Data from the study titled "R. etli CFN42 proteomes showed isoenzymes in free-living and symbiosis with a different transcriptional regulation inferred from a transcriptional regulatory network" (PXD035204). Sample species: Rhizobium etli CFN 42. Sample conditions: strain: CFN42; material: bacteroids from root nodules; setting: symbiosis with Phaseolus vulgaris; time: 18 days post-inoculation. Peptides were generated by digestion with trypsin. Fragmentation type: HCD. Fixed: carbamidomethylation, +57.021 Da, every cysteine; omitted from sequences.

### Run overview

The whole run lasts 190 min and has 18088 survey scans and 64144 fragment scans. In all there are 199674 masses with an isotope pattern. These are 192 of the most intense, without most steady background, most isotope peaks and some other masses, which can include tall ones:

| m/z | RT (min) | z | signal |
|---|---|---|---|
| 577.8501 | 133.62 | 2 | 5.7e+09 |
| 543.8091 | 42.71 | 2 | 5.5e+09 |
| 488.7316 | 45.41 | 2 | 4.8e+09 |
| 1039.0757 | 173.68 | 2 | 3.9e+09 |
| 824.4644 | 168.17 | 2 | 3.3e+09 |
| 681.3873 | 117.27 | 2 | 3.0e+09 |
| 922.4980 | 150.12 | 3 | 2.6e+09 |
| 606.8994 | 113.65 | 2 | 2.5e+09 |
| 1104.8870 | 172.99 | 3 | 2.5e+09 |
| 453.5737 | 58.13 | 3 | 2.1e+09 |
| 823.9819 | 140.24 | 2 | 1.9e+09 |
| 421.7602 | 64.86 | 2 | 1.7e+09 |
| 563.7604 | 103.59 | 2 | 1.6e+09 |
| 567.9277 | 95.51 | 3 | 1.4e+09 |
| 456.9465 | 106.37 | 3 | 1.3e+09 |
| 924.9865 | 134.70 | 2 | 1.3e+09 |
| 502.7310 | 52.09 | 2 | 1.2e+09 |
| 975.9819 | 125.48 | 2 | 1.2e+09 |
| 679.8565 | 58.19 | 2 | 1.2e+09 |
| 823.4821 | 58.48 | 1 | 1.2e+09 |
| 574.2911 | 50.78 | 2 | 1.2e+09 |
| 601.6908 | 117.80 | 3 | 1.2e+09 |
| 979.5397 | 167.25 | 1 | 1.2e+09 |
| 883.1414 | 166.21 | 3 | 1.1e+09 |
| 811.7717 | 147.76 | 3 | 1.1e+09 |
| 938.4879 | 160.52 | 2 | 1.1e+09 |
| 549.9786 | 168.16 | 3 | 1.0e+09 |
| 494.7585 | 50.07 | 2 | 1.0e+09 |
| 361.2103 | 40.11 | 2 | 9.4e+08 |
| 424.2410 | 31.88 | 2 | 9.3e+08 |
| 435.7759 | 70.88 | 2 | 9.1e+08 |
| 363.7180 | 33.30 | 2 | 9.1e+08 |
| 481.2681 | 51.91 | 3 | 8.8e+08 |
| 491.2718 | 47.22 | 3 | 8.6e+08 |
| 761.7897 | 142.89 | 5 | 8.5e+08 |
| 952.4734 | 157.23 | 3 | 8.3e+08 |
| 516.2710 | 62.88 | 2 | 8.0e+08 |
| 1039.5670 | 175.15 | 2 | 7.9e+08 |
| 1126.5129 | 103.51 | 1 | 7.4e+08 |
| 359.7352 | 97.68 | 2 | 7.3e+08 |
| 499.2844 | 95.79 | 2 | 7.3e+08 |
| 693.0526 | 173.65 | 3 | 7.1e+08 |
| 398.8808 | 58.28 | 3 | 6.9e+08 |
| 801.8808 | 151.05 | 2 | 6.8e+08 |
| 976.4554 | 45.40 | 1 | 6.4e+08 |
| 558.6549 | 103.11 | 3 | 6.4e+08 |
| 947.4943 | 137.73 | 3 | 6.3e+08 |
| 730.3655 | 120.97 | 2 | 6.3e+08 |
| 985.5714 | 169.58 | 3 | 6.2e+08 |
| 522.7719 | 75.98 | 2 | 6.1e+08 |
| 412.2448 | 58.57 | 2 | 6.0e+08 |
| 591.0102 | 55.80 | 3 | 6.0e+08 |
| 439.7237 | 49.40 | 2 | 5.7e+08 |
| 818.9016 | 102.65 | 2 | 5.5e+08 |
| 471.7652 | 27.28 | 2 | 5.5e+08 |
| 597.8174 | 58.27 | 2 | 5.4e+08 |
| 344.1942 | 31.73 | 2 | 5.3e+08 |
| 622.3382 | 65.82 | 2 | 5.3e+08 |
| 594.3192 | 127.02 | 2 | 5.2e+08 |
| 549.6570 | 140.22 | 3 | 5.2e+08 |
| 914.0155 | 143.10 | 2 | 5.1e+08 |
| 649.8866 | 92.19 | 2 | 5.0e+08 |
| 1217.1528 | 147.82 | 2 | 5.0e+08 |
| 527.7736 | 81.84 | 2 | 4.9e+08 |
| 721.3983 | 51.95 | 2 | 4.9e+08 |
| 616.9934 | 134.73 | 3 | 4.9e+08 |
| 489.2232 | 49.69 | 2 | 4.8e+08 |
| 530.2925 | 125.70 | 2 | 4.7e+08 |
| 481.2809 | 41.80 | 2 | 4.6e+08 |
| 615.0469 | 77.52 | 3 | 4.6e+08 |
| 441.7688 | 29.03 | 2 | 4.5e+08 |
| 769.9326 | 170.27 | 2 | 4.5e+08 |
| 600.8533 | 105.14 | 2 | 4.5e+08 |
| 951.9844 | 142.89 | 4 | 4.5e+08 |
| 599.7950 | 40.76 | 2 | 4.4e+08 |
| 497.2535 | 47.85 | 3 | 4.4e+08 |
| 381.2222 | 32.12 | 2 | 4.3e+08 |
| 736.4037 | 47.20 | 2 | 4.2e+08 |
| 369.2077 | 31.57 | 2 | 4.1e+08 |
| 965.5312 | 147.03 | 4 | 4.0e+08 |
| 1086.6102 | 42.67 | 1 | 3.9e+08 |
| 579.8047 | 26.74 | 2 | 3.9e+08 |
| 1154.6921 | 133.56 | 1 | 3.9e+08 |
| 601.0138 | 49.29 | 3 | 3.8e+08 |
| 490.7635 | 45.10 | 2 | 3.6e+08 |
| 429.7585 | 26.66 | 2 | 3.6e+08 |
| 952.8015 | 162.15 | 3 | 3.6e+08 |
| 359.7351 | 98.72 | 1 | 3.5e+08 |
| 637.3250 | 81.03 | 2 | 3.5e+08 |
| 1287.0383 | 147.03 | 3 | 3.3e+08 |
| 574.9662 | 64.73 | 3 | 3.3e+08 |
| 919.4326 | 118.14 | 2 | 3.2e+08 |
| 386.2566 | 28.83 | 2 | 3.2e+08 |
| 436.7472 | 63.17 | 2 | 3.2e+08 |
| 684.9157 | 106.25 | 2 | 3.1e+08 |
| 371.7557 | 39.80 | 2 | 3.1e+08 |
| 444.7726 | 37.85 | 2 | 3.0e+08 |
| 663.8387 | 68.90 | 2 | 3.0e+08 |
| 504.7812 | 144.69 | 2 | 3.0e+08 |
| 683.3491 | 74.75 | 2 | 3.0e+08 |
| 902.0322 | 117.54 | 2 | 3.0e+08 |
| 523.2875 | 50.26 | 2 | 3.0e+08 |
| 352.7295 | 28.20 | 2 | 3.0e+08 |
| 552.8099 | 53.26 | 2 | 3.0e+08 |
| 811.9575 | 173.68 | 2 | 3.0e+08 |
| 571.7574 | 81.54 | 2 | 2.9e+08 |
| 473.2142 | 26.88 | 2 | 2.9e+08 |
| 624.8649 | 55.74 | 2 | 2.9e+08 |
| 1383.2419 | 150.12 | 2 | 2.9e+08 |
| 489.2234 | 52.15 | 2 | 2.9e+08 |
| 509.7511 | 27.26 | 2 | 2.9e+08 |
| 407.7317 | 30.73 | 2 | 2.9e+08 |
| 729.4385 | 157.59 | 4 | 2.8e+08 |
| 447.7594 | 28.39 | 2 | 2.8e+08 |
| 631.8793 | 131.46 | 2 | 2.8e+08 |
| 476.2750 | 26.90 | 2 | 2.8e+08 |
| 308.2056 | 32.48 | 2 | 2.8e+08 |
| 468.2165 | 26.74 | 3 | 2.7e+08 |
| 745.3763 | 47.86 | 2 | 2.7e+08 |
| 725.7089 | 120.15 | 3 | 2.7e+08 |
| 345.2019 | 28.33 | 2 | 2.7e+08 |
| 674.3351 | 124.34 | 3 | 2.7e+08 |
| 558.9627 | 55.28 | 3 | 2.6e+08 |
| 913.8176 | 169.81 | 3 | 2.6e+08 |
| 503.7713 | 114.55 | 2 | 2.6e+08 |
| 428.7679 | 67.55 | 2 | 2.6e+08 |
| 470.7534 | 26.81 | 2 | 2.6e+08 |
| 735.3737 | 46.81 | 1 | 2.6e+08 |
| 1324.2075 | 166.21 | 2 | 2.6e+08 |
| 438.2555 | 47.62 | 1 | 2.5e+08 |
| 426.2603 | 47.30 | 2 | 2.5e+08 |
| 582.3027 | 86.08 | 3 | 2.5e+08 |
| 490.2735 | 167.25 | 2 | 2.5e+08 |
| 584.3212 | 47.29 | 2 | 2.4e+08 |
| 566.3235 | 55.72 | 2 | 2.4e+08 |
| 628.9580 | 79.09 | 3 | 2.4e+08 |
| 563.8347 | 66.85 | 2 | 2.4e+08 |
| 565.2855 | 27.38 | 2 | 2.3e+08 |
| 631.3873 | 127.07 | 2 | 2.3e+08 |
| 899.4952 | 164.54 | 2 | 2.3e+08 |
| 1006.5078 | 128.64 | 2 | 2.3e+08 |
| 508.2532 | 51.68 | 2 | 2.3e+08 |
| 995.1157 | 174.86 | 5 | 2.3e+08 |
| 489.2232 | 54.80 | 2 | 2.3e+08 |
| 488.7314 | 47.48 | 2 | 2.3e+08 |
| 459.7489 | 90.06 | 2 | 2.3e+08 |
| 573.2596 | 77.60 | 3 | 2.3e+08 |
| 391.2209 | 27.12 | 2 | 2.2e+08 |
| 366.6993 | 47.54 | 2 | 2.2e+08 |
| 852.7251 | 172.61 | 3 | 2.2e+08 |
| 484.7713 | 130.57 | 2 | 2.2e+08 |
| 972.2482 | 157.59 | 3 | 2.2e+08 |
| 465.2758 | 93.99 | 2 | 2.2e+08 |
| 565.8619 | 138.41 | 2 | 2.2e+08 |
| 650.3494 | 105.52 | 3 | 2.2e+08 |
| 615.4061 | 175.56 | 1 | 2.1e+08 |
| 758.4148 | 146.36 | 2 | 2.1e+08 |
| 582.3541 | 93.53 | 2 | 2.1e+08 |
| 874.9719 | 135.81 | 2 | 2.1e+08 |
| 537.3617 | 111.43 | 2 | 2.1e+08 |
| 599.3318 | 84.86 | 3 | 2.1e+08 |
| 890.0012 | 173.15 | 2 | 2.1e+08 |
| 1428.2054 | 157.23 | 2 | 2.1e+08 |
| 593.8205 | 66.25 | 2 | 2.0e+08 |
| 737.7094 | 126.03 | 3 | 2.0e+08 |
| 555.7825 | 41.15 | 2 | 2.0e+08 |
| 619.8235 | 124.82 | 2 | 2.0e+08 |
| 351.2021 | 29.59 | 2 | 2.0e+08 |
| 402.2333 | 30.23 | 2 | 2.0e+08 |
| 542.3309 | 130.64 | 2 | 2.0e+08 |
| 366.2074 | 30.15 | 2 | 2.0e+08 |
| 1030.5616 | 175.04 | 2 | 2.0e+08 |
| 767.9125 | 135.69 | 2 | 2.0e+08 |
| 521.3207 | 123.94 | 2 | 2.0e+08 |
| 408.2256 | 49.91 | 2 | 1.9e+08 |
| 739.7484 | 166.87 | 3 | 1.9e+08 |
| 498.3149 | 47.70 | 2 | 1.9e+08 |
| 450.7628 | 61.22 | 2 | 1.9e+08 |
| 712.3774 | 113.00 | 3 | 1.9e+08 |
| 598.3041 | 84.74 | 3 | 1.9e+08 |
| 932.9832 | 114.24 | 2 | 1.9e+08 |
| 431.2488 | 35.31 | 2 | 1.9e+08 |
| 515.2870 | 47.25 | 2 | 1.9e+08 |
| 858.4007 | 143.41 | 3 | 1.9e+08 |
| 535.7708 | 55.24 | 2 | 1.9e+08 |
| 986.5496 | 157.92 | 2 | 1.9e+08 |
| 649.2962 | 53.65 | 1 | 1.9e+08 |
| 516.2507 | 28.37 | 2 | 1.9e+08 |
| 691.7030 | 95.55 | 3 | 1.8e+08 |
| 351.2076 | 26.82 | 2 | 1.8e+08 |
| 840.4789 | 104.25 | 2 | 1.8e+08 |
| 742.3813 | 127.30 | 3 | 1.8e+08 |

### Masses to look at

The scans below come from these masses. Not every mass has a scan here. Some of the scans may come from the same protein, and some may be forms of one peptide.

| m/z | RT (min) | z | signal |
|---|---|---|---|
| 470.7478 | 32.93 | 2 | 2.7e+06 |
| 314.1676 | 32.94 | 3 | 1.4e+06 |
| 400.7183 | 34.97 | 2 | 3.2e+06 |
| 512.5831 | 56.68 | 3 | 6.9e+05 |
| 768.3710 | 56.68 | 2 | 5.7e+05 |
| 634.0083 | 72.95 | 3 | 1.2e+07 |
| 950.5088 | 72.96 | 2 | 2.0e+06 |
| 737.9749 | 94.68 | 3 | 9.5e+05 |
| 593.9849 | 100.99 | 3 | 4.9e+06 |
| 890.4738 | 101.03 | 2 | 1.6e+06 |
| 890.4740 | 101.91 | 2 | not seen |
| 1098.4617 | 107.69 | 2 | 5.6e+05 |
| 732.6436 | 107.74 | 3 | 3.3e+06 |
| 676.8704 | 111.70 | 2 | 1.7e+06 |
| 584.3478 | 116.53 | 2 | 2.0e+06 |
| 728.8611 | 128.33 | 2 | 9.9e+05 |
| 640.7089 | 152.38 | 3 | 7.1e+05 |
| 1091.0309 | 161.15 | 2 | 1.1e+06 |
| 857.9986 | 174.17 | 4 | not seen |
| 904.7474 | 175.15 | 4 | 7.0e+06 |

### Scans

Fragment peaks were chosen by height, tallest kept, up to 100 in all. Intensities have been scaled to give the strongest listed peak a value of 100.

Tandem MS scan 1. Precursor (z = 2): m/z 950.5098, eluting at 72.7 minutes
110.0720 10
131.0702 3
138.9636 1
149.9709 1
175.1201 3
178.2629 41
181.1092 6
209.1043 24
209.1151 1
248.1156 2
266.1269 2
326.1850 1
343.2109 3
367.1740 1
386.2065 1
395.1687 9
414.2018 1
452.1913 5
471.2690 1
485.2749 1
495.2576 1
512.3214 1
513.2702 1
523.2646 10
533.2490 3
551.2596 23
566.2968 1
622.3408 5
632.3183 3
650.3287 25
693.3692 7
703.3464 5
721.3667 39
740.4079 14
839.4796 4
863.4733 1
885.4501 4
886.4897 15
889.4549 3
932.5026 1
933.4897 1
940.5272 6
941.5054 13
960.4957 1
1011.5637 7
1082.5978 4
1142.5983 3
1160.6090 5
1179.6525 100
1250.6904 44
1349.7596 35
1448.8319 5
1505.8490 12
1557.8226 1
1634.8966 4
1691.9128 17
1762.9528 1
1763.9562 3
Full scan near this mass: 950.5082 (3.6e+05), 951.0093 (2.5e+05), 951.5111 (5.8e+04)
Annotated peaks: y(1) at 175.12, y(3) at 343.21, y(5) at 471.27, y(8) at 740.41, y(9) at 839.48, y(10) at 940.53, y(11) at 1011.56, y(12) at 1082.60, y(13) at 1179.65, y(14) at 1250.69, y(15) at 1349.76, y(16) at 1448.83, y(17) at 1505.85, y(18) at 1634.90, y(19) at 1691.91, y(20) at 1762.95, b(2) at 209.10, b(3) at 266.13, b(4) at 395.17, b(5) at 452.19, b(6) at 551.26, b(7) at 650.33, b(8) at 721.37, b(10) at 889.45, b(11) at 960.50, b(13) at 1160.61, b(18) at 1557.82, y(3)-NH3 at 326.19, b(3)-H2O at 248.12, b(6)-H2O at 533.25, b(7)-H2O at 632.32, b(13)-H2O at 1142.60, a(2) at 181.11, a(4) at 367.17, a(6) at 523.26, a(8) at 693.37, a(11) at 932.50, parent-H2O++ at 941.51, internal PATGAP at 495.26, imm H at 110.07, y(20) isotope at 1763.96
Interpretation: HAGEGVVAPAATVPATGAPAR
Chance of being right: 0.99
From: Ubiquinol oxidase polypeptide II (cyoA, Q2K023)

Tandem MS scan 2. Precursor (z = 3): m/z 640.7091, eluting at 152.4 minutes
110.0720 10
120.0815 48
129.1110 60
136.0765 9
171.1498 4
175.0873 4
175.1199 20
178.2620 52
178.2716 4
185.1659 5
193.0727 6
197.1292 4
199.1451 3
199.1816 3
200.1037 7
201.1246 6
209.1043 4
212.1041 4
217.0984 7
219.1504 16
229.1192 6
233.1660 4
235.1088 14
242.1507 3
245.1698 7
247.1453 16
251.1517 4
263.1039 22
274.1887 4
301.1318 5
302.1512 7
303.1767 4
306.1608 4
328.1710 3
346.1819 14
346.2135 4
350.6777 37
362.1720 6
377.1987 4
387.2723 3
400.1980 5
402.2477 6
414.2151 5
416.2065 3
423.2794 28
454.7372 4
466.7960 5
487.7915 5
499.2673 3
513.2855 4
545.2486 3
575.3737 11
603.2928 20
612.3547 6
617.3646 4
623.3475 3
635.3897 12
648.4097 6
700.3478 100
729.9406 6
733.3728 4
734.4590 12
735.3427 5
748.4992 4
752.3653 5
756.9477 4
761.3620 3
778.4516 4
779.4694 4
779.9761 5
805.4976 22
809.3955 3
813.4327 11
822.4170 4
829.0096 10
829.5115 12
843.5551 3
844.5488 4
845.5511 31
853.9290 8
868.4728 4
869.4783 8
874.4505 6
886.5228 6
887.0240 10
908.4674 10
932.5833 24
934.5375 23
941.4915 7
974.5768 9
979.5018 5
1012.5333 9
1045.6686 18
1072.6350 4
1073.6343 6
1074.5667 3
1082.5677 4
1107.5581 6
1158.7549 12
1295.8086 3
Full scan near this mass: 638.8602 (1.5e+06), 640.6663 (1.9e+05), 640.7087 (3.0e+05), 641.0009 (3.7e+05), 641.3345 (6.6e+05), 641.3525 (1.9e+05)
Annotated peaks: none made
Interpretation: unassigned

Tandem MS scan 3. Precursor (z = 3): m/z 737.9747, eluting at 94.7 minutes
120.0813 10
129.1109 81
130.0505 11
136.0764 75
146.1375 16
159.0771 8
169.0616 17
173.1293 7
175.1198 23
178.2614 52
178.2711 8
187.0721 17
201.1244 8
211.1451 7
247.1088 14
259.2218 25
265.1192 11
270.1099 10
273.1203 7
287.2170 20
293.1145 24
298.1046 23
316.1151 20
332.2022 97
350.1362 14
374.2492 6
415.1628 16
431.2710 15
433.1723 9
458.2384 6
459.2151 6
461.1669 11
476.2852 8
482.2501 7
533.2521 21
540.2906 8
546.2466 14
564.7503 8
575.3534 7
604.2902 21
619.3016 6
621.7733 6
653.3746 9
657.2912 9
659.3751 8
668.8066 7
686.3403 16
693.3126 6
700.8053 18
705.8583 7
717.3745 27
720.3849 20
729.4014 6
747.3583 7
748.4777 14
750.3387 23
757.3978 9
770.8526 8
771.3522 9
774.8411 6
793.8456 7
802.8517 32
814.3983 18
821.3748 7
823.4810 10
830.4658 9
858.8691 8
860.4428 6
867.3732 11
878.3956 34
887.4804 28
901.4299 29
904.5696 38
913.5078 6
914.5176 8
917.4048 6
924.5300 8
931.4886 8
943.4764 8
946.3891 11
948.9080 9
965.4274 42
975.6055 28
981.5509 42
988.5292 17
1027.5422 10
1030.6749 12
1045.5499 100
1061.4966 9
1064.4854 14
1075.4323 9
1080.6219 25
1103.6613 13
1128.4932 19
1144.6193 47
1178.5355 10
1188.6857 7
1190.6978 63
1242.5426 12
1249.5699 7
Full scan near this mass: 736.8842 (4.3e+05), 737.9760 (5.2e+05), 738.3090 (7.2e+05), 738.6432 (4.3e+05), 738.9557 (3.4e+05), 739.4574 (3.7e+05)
Annotated peaks: y(1) at 175.12, y(3) at 459.22, y(4) at 546.25, y(5) at 693.31, y(6) at 750.34, y(7) at 821.37, y(8) at 878.40, y(9) at 965.43, y(10) at 1128.49, y(10)++ at 564.75, y(11) at 1242.54, y(11)++ at 621.77, y(12)++ at 657.29, y(13)++ at 700.81, y(15)++ at 802.85, y(16)++ at 867.37, y(17)++ at 948.91, b(2) at 187.07, b(3) at 316.12, y(4)-CH4SO at 482.25, y(6)-CH4SO at 686.34, y(8)-CH4SO at 814.40, y(9)-CH4SO at 901.43, y(11)-CH4SO at 1178.54, y(12)-CH4SO at 1249.57, y(13)-CH4SO++ at 668.81, y(15)-CH4SO++ at 770.85, y(15)-H2O++ at 793.85, b(2)-H2O at 169.06, b(3)-H2O at 298.10, b(4)-H2O at 461.17, a(2) at 159.08, internal SAN at 273.12, internal GEY at 350.14, imm F at 120.08, imm Y at 136.08, y(15)-CH4SO++ isotope at 771.35
Interpretation: EGEYEGFSANYSGAGFSHM(+15.99)R
Chance of being right: 0.99
From: Ubiquinol oxidase polypeptide II (cyoA, Q2K023)

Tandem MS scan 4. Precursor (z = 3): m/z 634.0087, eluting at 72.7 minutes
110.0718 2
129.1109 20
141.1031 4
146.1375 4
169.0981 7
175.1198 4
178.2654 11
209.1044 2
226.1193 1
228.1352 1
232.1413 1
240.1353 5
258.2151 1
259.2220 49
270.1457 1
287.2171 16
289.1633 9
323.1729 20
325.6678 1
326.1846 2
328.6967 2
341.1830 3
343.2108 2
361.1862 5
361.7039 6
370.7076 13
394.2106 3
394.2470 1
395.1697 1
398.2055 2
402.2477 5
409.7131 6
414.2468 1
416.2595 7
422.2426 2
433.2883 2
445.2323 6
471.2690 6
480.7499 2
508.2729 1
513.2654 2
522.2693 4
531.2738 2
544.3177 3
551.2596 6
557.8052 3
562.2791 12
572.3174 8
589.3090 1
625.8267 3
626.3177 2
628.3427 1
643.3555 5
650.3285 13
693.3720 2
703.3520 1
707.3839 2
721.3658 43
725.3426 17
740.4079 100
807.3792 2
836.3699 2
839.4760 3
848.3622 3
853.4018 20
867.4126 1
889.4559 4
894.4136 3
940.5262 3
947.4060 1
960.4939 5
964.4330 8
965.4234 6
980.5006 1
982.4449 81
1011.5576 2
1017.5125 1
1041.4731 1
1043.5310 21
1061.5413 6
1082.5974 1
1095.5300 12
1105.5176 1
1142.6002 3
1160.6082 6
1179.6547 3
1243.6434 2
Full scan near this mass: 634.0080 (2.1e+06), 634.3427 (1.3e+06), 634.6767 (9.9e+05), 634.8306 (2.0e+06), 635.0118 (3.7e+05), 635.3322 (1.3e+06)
The same neutral mass as scan 1, in a different charge state and at about the same time. Shared peaks include scan 1's y(3), y(5), y(8), y(9), y(10), y(11), y(12) and y(13).
Annotated peaks: y(1) at 175.12, y(3) at 343.21, y(4) at 414.25, y(5) at 471.27, y(6) at 572.32, y(7) at 643.36, y(8) at 740.41, y(8)++ at 370.71, y(9) at 839.48, y(10) at 940.53, y(11) at 1011.56, y(12) at 1082.60, y(13) at 1179.65, b(2) at 209.10, b(4) at 395.17, b(6) at 551.26, b(7) at 650.33, b(7)++ at 325.67, b(8) at 721.37, b(8)++ at 361.19, b(9)++ at 409.71, b(10) at 889.46, b(10)++ at 445.23, b(11) at 960.49, b(11)++ at 480.75, b(12) at 1061.54, b(12)++ at 531.27, b(13) at 1160.61, y(3)-NH3 at 326.18, y(8)-H2O++ at 361.70, b(8)-H2O at 703.35, b(12)-H2O at 1043.53, b(12)-H2O++ at 522.27, b(13)-H2O at 1142.60, a(8) at 693.37, internal AP-CO at 141.10, internal AP at 169.10, internal GAP at 226.12, internal APA at 240.14, internal PAT at 270.15, internal PAAT at 341.18, internal PATGA at 398.21, imm H at 110.07
Interpretation: HAGEGVVAPAATVPATGAPAR
Chance of being right: 0.99
From: Ubiquinol oxidase polypeptide II (cyoA, Q2K023)
Further peaks fit a co-eluting peptide: GVAFSAM(+15.99)GTAGQR (2+, m/z 634.81): b(3) at 228.14, y(6) at 589.31, y(8) at 807.38, y(9) at 894.41

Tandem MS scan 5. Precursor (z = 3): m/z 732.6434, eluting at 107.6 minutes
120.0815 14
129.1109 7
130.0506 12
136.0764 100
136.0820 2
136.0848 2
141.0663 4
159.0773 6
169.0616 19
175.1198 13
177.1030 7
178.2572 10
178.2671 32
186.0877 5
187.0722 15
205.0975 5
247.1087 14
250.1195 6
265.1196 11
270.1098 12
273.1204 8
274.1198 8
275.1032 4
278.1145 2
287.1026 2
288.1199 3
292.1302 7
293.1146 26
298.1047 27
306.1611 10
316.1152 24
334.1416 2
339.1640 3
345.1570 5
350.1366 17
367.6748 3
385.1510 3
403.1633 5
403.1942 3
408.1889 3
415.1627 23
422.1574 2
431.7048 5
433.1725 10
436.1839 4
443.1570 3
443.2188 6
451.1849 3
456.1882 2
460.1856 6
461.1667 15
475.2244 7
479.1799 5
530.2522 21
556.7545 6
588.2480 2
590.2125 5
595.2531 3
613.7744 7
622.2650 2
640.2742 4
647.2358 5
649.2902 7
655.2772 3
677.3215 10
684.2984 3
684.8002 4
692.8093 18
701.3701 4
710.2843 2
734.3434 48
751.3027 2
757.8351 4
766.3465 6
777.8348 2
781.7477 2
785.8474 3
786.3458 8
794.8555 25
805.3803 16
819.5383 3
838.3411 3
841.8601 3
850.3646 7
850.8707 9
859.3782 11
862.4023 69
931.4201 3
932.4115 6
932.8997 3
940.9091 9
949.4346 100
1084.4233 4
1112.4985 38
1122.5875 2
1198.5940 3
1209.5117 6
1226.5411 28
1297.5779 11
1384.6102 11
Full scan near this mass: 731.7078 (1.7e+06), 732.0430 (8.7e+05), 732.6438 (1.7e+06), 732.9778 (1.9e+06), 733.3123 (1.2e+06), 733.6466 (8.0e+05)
Compared with scan 3, the neutral mass is about 15.99 Da lighter. Shared peaks include that scan's b(2), b(3) and y(1). Moved by the same mass: that scan's y(3) to 443.22, y(4) to 530.25, y(5) to 677.32, y(6) to 734.34, y(7) to 805.38.
Annotated peaks: y(1) at 175.12, y(2) at 306.16, y(3) at 443.22, y(4) at 530.25, y(5) at 677.32, y(5)++ at 339.16, y(6) at 734.34, y(6)++ at 367.67, y(7) at 805.38, y(7)++ at 403.19, y(8) at 862.40, y(8)++ at 431.70, y(9) at 949.43, y(9)++ at 475.22, y(10) at 1112.50, y(10)++ at 556.75, y(11) at 1226.54, y(11)++ at 613.77, y(12) at 1297.58, y(12)++ at 649.29, y(13) at 1384.61, y(13)++ at 692.81, y(14)++ at 766.35, y(15)++ at 794.86, y(16)++ at 859.38, y(17)++ at 940.91, b(2) at 187.07, b(3) at 316.12, b(4) at 479.18, b(10) at 1084.42, y(9)-H2O at 931.42, y(9)-NH3 at 932.41, y(11)-NH3 at 1209.51, y(13)-NH3++ at 684.30, y(14)-NH3++ at 757.84, y(15)-H2O++ at 785.85, y(15)-NH3++ at 786.35, y(16)-H2O++ at 850.36, y(16)-NH3++ at 850.87, b(2)-H2O at 169.06, b(3)-H2O at 298.10, b(4)-H2O at 461.17, b(5)-H2O at 590.21, b(6)-H2O at 647.24, a(2) at 159.08, a(3) at 288.12, a(4) at 451.18, internal GF-CO at 177.10, internal AN at 186.09, internal GF at 205.10, internal NY-CO at 250.12, internal EY-CO at 265.12, internal SAN at 273.12, internal GFS-H2O at 274.12, internal EY-H2O at 275.10, internal NY at 278.11, internal GFS at 292.13, internal EY at 293.11, internal EGF at 334.14, internal GEY at 350.14, internal EYE at 422.16, internal SANY at 436.18, imm F at 120.08, imm Y at 136.08, y(13)-NH3++ isotope at 684.80
Interpretation: EGEYEGFSANYSGAGFSHMR
Chance of being right: 0.99
From: Ubiquinol oxidase polypeptide II (cyoA, Q2K023)

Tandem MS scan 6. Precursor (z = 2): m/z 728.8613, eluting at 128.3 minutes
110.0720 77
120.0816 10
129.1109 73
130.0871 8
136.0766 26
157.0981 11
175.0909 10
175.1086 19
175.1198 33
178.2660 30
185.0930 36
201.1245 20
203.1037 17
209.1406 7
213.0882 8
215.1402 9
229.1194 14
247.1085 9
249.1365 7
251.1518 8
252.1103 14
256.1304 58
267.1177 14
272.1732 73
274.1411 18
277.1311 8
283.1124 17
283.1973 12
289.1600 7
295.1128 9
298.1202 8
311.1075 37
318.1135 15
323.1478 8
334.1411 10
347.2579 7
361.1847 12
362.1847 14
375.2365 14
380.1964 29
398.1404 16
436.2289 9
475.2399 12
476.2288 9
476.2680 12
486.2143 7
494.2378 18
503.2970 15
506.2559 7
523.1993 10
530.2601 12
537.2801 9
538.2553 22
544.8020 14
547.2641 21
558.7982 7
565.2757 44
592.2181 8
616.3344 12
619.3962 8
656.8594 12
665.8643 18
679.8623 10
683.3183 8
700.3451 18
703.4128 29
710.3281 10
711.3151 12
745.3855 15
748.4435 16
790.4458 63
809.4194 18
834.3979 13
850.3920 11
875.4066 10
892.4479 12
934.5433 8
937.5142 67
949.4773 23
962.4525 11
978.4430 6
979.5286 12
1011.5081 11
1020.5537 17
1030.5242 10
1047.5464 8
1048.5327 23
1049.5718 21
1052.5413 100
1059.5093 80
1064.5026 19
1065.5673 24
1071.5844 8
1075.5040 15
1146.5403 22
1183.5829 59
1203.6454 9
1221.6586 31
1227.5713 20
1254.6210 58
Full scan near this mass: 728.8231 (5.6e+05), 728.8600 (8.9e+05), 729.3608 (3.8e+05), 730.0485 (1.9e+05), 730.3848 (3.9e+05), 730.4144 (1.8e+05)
Annotated peaks: y(1) at 175.12, y(3) at 375.24, y(4) at 503.30, y(6) at 703.41, y(7) at 790.45, y(8) at 937.51, y(9) at 1052.54, y(10) at 1183.58, y(11) at 1254.62, b(2) at 203.10, b(3) at 274.14, b(2)-H2O at 185.09, b(3)-H2O at 256.13, a(2) at 175.11, internal AMD at 318.11, imm F at 120.08
Interpretation: TTAMDFSSIQSLR
Chance of being right: 0.99
From: ATP-dependent DNA helicase protein (mgpS, Q2K320)

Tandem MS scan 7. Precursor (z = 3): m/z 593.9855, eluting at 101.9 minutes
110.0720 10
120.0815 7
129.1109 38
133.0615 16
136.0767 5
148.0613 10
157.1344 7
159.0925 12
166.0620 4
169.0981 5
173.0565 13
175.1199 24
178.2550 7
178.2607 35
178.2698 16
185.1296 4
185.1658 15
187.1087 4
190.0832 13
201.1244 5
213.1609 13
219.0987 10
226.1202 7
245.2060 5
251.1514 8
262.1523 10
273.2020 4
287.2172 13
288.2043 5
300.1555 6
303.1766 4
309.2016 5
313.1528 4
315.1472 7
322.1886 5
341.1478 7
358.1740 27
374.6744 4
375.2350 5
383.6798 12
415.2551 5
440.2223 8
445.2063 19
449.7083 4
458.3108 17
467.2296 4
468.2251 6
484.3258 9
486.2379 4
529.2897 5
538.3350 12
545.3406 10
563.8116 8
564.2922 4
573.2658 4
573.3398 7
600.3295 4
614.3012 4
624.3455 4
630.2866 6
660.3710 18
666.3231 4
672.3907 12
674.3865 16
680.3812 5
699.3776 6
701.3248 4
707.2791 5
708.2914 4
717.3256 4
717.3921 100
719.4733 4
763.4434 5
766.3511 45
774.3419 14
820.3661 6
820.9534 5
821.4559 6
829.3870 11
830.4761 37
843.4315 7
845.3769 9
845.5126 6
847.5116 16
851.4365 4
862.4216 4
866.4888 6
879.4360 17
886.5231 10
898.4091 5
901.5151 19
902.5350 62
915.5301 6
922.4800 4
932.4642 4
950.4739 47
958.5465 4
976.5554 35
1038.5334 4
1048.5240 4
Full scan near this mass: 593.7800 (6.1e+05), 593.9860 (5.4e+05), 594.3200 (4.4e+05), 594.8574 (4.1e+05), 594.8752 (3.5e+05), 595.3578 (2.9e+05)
Annotated peaks: y(1) at 175.12, y(2) at 288.20, y(4) at 458.31, y(5) at 573.34, y(6) at 660.37, y(7) at 717.39, y(8) at 830.48, y(9) at 901.52, b(2) at 251.15, b(3) at 322.19, b(6) at 564.29, b(8) at 766.35, b(8)++ at 383.68, b(9) at 879.44, b(9)++ at 440.22, b(10) at 950.47, y(7)-H2O at 699.38, b(8)-H2O++ at 374.67, b(10)-H2O at 932.46, b(10)-NH3++ at 467.23, a(9) at 851.44, a(10) at 922.48, imm H at 110.07
Interpretation: LHAAGNSDLAIGSDGLIR
Chance of being right: 0.99
From: ATP-dependent DNA helicase protein (mgpS, Q2K320)
Further peaks fit a co-eluting peptide: EGIWQQSPAGN (2+, m/z 593.78): y(1) at 133.06, y(2) at 190.08, b(3) at 300.16, y(4) at 358.17, y(5) at 445.21, b(4) at 486.24, y(6) at 573.27, y(7) at 701.32, b(7) at 829.39

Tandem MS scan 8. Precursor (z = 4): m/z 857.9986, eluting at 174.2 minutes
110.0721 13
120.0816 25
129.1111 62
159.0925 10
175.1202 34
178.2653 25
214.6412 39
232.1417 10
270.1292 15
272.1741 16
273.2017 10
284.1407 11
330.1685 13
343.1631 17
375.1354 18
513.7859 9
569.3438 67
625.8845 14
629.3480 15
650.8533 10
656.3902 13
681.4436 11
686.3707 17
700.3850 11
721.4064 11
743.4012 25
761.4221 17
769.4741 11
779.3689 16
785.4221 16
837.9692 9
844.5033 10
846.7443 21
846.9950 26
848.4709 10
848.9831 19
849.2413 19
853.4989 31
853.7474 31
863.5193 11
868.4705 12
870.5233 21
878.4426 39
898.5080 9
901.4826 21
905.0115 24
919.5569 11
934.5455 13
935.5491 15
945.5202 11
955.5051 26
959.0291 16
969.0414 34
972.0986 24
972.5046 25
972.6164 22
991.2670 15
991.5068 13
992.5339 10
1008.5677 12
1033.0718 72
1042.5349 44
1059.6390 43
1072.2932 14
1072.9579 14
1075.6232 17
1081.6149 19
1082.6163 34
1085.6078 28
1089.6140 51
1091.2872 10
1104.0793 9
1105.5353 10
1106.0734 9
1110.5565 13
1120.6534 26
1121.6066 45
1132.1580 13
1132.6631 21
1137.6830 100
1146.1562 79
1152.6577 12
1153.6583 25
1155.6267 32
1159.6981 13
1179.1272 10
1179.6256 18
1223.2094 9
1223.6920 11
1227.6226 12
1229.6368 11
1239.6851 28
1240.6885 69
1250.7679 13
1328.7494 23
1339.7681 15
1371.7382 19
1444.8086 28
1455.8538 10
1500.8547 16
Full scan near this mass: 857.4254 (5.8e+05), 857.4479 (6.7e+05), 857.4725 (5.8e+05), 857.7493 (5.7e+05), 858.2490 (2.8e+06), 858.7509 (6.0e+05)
Annotated peaks: y(1) at 175.12, y(2) at 272.17, y(3)++ at 214.64, y(5) at 656.39, y(6) at 769.47, y(7) at 870.52, y(10) at 1137.68, y(10)++ at 569.34, y(11) at 1250.77, y(11)++ at 625.88, y(17)++ at 972.10, y(25)+++ at 919.56, y(29)+++ at 1072.29, b(7) at 785.42, b(8) at 898.51, b(10)++ at 513.79, b(14)++ at 743.40, b(16)++ at 848.47, b(17)++ at 905.01, b(18)++ at 969.04, b(19)++ at 1033.07, b(20)++ at 1089.61, b(21)++ at 1146.16, b(24)+++ at 853.50, b(28)++ at 1500.85, y(10)-NH3 at 1120.65
Interpretation: GRDETLLLGAATMRPILQQILPGITIVERPR picked at isotope +1
Chance of being right: 0.99
From: ATP-dependent DNA helicase protein (mgpS, Q2K320)

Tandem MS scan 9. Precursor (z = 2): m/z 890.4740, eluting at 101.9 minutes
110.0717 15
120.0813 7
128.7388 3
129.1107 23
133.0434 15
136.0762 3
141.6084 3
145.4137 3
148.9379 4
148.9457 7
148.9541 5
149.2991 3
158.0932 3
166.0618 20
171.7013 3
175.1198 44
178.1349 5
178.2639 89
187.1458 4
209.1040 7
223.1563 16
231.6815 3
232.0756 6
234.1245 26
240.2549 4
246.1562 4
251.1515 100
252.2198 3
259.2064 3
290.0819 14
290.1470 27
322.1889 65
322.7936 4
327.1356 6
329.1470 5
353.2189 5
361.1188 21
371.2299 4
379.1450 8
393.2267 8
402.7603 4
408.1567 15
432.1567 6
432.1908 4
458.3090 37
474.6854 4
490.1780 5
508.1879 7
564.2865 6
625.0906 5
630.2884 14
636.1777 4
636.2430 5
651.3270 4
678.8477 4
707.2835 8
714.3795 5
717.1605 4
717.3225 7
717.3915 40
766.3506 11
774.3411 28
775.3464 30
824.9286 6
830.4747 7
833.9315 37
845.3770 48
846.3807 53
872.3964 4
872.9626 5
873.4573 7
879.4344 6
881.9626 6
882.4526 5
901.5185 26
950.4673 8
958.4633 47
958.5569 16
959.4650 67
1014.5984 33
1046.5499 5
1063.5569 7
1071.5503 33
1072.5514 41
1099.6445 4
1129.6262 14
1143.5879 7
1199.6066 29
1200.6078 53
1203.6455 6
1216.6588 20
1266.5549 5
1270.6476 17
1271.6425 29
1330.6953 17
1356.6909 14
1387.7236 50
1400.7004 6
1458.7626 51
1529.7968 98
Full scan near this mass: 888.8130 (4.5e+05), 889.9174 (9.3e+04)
The same neutral mass as scan 7, in a different charge state and at about the same time. Shared peaks include scan 7's b(8), b(9), b(10), y(1), y(4), y(7), y(8) and y(9).
Annotated peaks: y(1) at 175.12, y(4) at 458.31, y(7) at 717.39, y(8) at 830.47, y(9) at 901.52, y(10) at 1014.60, y(11) at 1129.63, y(12) at 1216.66, y(13) at 1330.70, y(14) at 1387.72, y(15) at 1458.76, y(16) at 1529.80, y(17)++ at 833.93, b(2) at 251.15, b(3) at 322.19, b(4) at 393.23, b(6) at 564.29, b(7) at 651.33, b(8) at 766.35, b(9) at 879.43, b(10) at 950.47, b(11) at 1063.56, y(1)-NH3 at 158.09, y(17)-H2O++ at 824.93, a(2) at 223.16, parent-NH3++ at 881.96, internal HA at 209.10, imm H at 110.07
Interpretation: LHAAGNSDLAIGSDGLIR
Chance of being right: 0.99
From: ATP-dependent DNA helicase protein (mgpS, Q2K320)
Further peaks fit a co-eluting peptide: FACEAGAIIAGSPQDDR (2+, m/z 889.42): y(2) at 290.15, b(3) at 379.15, b(4) at 508.19, y(5) at 630.29, b(6) at 636.24, b(7) at 707.28, y(6) at 717.32, y(7) at 774.34, y(8) at 845.38, y(9) at 958.46, y(10) at 1071.55, y(12) at 1199.61, y(13) at 1270.65

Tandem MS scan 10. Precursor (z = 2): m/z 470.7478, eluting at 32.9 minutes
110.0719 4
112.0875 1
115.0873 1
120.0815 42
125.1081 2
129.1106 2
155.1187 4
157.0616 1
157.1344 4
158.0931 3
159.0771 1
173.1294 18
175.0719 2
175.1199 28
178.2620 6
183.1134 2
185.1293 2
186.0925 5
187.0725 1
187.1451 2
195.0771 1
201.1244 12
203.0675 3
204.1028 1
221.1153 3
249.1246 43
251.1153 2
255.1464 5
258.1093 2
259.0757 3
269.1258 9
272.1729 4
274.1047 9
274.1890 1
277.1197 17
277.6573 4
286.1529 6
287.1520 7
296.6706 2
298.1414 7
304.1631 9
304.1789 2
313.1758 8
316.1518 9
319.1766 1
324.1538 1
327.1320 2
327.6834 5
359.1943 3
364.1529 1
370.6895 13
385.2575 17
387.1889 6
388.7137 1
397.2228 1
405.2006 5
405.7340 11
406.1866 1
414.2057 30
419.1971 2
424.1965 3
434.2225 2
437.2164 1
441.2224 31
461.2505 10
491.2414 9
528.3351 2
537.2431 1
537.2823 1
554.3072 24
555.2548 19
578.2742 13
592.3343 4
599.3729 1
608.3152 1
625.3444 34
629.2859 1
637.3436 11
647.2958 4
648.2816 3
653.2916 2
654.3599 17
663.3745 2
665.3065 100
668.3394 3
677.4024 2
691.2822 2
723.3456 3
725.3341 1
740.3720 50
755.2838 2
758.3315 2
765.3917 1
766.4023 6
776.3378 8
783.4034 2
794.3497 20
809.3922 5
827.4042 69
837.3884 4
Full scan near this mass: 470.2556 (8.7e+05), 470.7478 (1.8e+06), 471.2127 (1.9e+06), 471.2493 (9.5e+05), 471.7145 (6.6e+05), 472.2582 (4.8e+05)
Annotated peaks: y(1) at 175.12, y(2) at 304.16, y(3) at 441.22, y(4) at 554.31, y(4)++ at 277.66, y(5) at 625.34, y(5)++ at 313.18, y(6) at 740.37, y(6)++ at 370.69, y(7) at 827.40, y(7)++ at 414.21, b(2) at 201.12, b(3) at 316.15, b(4) at 387.19, y(1)-NH3 at 158.09, y(2)-H2O at 286.15, y(3)-NH3 at 424.20, y(4)-NH3 at 537.28, y(5)-NH3 at 608.32, y(6)-NH3 at 723.35, y(7)-H2O at 809.39, y(7)-H2O++ at 405.20, b(2)-H2O at 183.11, b(3)-H2O at 298.14, a(2) at 173.13, a(4) at 359.19, internal AL-CO at 157.13, internal DA-CO at 159.08, internal SD-CO at 175.07, internal AL at 185.13, internal DA at 187.07, internal SD at 203.07, internal SDA at 274.10, internal DALH at 437.22, imm H at 110.07, imm R-NH3 at 112.09
Interpretation: LSDALHER
Chance of being right: 0.99
From: ATP-dependent DNA helicase protein (mgpS, Q2K320)
Further peaks fit a co-eluting peptide: FESSGCVR (2+, m/z 471.21): y(2) at 274.19, b(2) at 277.12, b(3) at 364.15, y(3) at 434.22, y(4) at 491.24, y(5) at 578.27, y(6) at 665.31, y(7) at 794.35

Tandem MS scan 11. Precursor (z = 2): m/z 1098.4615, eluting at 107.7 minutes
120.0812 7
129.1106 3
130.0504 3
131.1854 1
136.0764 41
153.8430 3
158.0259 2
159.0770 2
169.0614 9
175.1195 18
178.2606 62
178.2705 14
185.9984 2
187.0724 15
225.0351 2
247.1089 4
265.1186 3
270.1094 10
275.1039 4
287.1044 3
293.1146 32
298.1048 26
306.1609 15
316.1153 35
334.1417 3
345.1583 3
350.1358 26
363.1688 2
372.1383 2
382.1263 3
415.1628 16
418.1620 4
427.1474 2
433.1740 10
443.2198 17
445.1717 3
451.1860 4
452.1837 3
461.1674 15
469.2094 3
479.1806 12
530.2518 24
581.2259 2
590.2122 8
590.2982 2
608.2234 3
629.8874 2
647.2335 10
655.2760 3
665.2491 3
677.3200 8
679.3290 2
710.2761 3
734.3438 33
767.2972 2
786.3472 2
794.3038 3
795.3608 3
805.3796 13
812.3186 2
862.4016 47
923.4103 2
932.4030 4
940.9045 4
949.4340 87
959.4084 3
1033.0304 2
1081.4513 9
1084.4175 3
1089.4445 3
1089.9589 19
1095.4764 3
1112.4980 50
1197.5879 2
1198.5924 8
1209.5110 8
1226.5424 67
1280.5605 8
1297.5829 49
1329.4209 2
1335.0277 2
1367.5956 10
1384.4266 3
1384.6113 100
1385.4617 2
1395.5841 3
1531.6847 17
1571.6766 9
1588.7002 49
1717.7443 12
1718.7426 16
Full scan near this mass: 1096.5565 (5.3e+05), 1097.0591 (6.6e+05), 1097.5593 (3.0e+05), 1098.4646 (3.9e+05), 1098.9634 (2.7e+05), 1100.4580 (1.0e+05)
The same neutral mass as scan 5, in a different charge state and at about the same time. Shared peaks include scan 5's y(7), y(8), y(9), y(10), y(11), y(12), y(13) and y(17)++.
Annotated peaks: y(1) at 175.12, y(2) at 306.16, y(3) at 443.22, y(4) at 530.25, y(5) at 677.32, y(6) at 734.34, y(7) at 805.38, y(8) at 862.40, y(9) at 949.43, y(10) at 1112.50, y(11) at 1226.54, y(12) at 1297.58, y(13) at 1384.61, y(14) at 1531.68, y(15) at 1588.70, y(16) at 1717.74, y(17)++ at 940.90, b(2) at 187.07, b(3) at 316.12, b(4) at 479.18, b(5) at 608.22, b(6) at 665.25, b(7) at 812.32, b(10) at 1084.42, y(9)-NH3 at 932.40, y(10)-NH3 at 1095.48, y(11)-NH3 at 1209.51, y(12)-NH3 at 1280.56, y(13)-NH3 at 1367.60, y(15)-NH3 at 1571.68, y(15)-NH3++ at 786.35, b(2)-H2O at 169.06, b(3)-H2O at 298.10, b(4)-H2O at 461.17, b(5)-H2O at 590.21, b(6)-H2O at 647.23, b(7)-H2O at 794.30, a(2) at 159.08, a(4) at 451.19, internal EY-CO at 265.12, internal EY-H2O at 275.10, internal EY at 293.11, internal EGF at 334.14, internal GEY at 350.14, internal GFSA at 363.17, imm F at 120.08, imm Y at 136.08, y(16) isotope at 1718.74
Interpretation: EGEYEGFSANYSGAGFSHMR
Chance of being right: 0.99
From: Ubiquinol oxidase polypeptide II (cyoA, Q2K023)

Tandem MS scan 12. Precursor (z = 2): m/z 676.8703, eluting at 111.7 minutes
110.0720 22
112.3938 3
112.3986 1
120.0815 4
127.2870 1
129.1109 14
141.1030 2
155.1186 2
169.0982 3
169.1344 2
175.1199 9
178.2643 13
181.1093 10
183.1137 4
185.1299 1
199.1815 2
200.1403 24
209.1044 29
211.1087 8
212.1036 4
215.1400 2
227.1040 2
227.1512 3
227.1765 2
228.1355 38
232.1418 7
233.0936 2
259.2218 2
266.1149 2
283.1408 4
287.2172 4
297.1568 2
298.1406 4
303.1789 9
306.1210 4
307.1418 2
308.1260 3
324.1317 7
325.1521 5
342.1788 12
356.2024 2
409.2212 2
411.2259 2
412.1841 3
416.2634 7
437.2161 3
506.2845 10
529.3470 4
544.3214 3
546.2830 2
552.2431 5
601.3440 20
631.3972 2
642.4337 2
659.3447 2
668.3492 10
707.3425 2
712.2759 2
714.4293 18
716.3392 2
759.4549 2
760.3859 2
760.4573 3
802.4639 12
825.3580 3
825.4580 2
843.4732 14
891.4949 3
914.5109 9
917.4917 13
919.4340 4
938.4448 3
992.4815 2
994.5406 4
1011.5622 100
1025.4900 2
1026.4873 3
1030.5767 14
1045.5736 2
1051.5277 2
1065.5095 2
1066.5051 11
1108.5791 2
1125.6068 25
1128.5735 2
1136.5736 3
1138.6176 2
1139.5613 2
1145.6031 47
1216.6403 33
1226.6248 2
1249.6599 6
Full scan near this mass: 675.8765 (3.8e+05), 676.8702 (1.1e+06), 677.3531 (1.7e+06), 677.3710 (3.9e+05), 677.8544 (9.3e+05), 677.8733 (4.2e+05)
Annotated peaks: y(1) at 175.12, y(2) at 232.14, y(3) at 303.18, y(4) at 416.26, y(5) at 544.32, y(6) at 601.34, y(7) at 714.43, y(8) at 843.47, y(9) at 914.51, y(10) at 1011.56, y(10)++ at 506.28, y(11) at 1125.61, b(2) at 228.14, b(3) at 342.18, y(8)-H2O at 825.46, y(10)-NH3 at 994.54, y(11)-NH3 at 1108.58, b(2)-NH3 at 211.11, b(3)-NH3 at 325.15, a(2) at 200.14, internal PA-CO at 141.10, internal PA at 169.10, internal IA at 185.13, internal NP at 212.10, internal NPA at 283.14, internal PAE at 298.14, internal PAEL at 411.23, internal NPAE at 412.18
Interpretation: NLNPAELGQIAGR
Chance of being right: 0.99
From: ATP-dependent DNA helicase protein (mgpS, Q2K320)

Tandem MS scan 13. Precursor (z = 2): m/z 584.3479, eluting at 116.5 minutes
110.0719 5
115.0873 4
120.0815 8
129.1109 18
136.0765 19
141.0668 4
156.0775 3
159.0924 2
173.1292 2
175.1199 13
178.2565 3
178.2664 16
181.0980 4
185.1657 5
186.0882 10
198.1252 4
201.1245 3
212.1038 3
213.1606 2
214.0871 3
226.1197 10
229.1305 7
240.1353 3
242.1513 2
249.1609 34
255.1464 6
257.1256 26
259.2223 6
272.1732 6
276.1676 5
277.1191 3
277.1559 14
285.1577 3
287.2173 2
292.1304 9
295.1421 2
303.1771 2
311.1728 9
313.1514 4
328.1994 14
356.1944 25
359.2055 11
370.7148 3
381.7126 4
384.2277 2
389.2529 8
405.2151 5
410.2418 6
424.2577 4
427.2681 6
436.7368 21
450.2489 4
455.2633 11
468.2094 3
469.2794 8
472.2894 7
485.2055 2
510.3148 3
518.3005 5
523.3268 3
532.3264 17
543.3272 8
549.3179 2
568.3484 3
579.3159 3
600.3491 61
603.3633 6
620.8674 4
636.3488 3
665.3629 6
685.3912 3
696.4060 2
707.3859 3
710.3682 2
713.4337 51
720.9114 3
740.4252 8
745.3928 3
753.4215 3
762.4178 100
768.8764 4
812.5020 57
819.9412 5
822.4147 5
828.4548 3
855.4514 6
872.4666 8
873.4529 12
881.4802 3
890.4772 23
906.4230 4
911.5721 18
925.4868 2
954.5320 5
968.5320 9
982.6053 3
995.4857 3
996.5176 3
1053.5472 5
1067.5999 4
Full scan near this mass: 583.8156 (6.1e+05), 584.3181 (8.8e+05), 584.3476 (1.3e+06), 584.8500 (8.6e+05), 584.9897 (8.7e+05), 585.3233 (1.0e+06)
Annotated peaks: y(1) at 175.12, y(2) at 272.17, y(3) at 359.21, y(4) at 472.29, y(5) at 543.33, y(6) at 600.35, y(7) at 713.43, y(8) at 812.50, y(9) at 911.57, y(10) at 982.61, b(3) at 186.09, b(4) at 257.13, b(5) at 356.19, b(6) at 455.26, b(7) at 568.35, b(9) at 696.41, y(2)-NH3 at 255.15, a(4) at 229.13, a(5) at 328.20, a(6) at 427.27, internal AAV at 242.15
Interpretation: GGAAVVLGALSPR
Chance of being right: 0.99
From: ATP-dependent DNA helicase protein (mgpS, Q2K320)
Further peaks fit a co-eluting peptide: LYQPFELTR (2+, m/z 583.82): y(2) at 276.17, b(2) at 277.16, y(3) at 389.25, b(3) at 405.22, y(5) at 665.36, y(6) at 762.42, y(7) at 890.48, y(8) at 1053.55

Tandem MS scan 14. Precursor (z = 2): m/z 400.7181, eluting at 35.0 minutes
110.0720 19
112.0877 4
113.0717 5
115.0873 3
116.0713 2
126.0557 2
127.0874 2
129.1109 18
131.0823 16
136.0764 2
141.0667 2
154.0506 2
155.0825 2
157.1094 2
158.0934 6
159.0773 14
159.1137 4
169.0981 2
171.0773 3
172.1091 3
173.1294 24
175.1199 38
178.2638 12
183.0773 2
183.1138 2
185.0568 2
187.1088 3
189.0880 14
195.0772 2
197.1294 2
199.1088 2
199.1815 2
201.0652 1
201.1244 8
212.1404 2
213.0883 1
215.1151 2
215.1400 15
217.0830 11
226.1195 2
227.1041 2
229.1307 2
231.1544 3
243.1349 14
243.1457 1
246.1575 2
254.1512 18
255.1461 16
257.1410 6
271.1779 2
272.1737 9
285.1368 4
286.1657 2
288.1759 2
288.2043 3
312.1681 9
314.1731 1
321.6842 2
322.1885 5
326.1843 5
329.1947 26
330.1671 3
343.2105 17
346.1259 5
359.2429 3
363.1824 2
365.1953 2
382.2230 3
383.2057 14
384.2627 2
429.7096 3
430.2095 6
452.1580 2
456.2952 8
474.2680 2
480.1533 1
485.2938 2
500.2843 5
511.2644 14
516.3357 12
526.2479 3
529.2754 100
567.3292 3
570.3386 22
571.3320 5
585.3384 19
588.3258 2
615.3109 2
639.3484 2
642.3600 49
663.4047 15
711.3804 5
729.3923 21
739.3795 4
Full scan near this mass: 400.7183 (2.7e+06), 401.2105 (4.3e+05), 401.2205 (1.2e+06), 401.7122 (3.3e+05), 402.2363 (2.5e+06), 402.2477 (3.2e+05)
Annotated peaks: y(1) at 175.12, y(2) at 272.17, y(3) at 329.19, y(5) at 529.28, y(6) at 642.36, y(6)++ at 321.68, y(7) at 729.39, b(2) at 159.08, y(1)-H2O at 157.11, y(1)-NH3 at 158.09, y(2)-NH3 at 255.15, y(3)-NH3 at 312.17, y(4)-H2O at 382.22, y(4)-NH3 at 383.21, y(5)-H2O at 511.26, y(7)-H2O at 711.38, b(2)-H2O at 141.07, b(3)-H2O at 254.15, a(2) at 131.08, internal GP-CO at 127.09, internal GP at 155.08, internal SL-CO at 173.13, internal SL-H2O at 183.11, internal SL at 201.12, internal LE-CO at 215.14, internal AGP at 226.12, internal LE at 243.13, internal LEA at 314.17, internal SLE at 330.17, imm R-NH3 at 112.09
Interpretation: ASLEAGPR
Chance of being right: 0.90
From: ATP-dependent DNA helicase protein (mgpS, Q2K320)

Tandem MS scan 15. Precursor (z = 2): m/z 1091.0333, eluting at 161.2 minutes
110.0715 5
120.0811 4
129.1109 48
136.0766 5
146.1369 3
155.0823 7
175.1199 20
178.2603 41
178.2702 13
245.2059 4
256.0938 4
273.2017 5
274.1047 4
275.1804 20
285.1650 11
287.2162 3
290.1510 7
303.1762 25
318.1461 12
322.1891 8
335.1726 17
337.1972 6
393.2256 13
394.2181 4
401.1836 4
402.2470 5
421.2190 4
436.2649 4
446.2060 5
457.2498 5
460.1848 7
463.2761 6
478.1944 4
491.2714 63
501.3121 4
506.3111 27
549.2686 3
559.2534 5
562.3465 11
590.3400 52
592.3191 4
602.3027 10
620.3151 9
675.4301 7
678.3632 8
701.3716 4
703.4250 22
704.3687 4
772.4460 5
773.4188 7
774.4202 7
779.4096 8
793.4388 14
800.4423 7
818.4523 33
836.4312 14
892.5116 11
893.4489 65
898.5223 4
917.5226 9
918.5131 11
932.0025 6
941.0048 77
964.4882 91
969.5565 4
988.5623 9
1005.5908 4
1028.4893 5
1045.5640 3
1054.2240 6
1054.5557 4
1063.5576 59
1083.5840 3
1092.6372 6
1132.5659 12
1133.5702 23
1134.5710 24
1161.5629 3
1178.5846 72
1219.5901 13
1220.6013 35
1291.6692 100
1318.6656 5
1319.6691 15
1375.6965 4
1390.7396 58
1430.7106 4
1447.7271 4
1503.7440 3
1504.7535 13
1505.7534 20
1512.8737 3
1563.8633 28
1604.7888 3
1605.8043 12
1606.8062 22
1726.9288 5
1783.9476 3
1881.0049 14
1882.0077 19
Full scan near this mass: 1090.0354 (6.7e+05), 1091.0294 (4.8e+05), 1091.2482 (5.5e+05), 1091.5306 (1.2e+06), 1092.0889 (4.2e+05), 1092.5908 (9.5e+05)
Annotated peaks: y(1) at 175.12, y(2) at 303.18, y(3) at 402.25, y(6) at 773.42, y(9) at 1132.57, y(10) at 1219.59, y(11) at 1318.67, y(13) at 1503.74, y(14) at 1604.79, b(3) at 274.10, b(5) at 478.19, y(2)-H2O at 285.17, b(3)-H2O at 256.09, b(5)-H2O at 460.18, b(6)-H2O at 559.25, imm F at 120.08
Interpretation: DGTFGVTGQVSPFDEELVQR
Chance of being right: 0.90
From: ATP-dependent DNA helicase protein (mgpS, Q2K320)

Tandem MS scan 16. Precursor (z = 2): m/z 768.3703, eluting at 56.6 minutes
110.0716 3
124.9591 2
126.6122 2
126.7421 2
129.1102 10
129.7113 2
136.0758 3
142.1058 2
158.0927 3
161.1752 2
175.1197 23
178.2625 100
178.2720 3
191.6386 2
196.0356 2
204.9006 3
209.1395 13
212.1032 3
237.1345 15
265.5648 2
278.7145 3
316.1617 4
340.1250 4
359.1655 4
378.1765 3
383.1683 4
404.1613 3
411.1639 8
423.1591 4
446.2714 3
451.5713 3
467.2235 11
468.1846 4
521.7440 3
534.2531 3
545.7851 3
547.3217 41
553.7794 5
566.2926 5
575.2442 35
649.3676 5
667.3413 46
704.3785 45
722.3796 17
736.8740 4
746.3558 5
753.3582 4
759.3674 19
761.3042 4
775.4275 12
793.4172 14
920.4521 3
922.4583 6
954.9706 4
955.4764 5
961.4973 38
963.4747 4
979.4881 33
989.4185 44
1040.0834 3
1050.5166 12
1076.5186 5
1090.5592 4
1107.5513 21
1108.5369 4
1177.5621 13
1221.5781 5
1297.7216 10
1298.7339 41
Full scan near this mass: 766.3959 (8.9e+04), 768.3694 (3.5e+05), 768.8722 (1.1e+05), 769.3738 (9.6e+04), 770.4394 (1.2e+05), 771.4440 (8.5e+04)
Annotated peaks: y(1) at 175.12, y(4) at 446.27, y(5) at 547.32, y(7) at 775.43, y(9) at 961.50, y(10) at 1076.52, y(11) at 1177.56, y(12)++ at 667.34, b(3) at 359.17, b(5) at 575.24, b(7) at 761.30, b(9) at 989.42, y(1)-NH3 at 158.09, y(3)-NH3 at 316.16, parent-H2O++ at 759.37
Interpretation: SDRTDGEIDTLSAR
Chance of being right: 0.99
From: ATP-dependent DNA helicase protein (mgpS, Q2K320)
Further peaks fit a co-eluting peptide: GAAGGNGAGEAGVVYER (2+, m/z 767.87): y(3) at 467.22, y(4) at 566.29, y(6) at 722.38, y(7) at 793.42, y(8) at 922.46, y(9) at 979.49, y(10) at 1050.52, y(12) at 1221.58

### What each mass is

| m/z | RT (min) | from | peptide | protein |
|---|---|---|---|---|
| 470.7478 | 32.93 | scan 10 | LSDALHER | mgpS |
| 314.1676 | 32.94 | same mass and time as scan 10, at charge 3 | LSDALHER | mgpS |
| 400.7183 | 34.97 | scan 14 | ASLEAGPR | mgpS |
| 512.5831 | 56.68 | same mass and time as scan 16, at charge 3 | SDRTDGEIDTLSAR | mgpS |
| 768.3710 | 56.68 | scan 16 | SDRTDGEIDTLSAR | mgpS |
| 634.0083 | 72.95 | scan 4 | HAGEGVVAPAATVPATGAPAR | cyoA |
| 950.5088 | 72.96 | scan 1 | HAGEGVVAPAATVPATGAPAR | cyoA |
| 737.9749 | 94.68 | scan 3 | EGEYEGFSANYSGAGFSHM(+15.99)R | cyoA |
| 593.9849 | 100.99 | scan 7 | LHAAGNSDLAIGSDGLIR | mgpS |
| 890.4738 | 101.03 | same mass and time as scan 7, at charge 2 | LHAAGNSDLAIGSDGLIR | mgpS |
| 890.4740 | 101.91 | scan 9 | LHAAGNSDLAIGSDGLIR | mgpS |
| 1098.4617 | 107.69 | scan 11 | EGEYEGFSANYSGAGFSHMR | cyoA |
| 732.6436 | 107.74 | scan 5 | EGEYEGFSANYSGAGFSHMR | cyoA |
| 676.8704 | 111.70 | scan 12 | NLNPAELGQIAGR | mgpS |
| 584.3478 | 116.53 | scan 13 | GGAAVVLGALSPR | mgpS |
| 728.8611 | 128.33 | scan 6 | TTAMDFSSIQSLR | mgpS |
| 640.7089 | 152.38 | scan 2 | unlabelled | - |
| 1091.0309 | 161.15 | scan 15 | DGTFGVTGQVSPFDEELVQR | mgpS |
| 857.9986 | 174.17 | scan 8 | GRDETLLLGAATMRPILQQILPGITIVERPR picked at isotope +1 | mgpS |
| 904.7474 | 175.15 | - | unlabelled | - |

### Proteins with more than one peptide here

- Scans 1, 3, 4, 5 and 11: 2 peptides of Ubiquinol oxidase polypeptide II (cyoA, Q2K023). These scans cover residues 183-202 and 299-319 of its 371 residues.
- Scans 6, 7, 8, 9, 10, 12, 13, 14, 15 and 16: 9 peptides of ATP-dependent DNA helicase protein (mgpS, Q2K320). These scans cover residues 118-148, 189-201, 250-262, 269-288, 304-324, 408-421, 455-462 and 543-560 of its 1052 residues.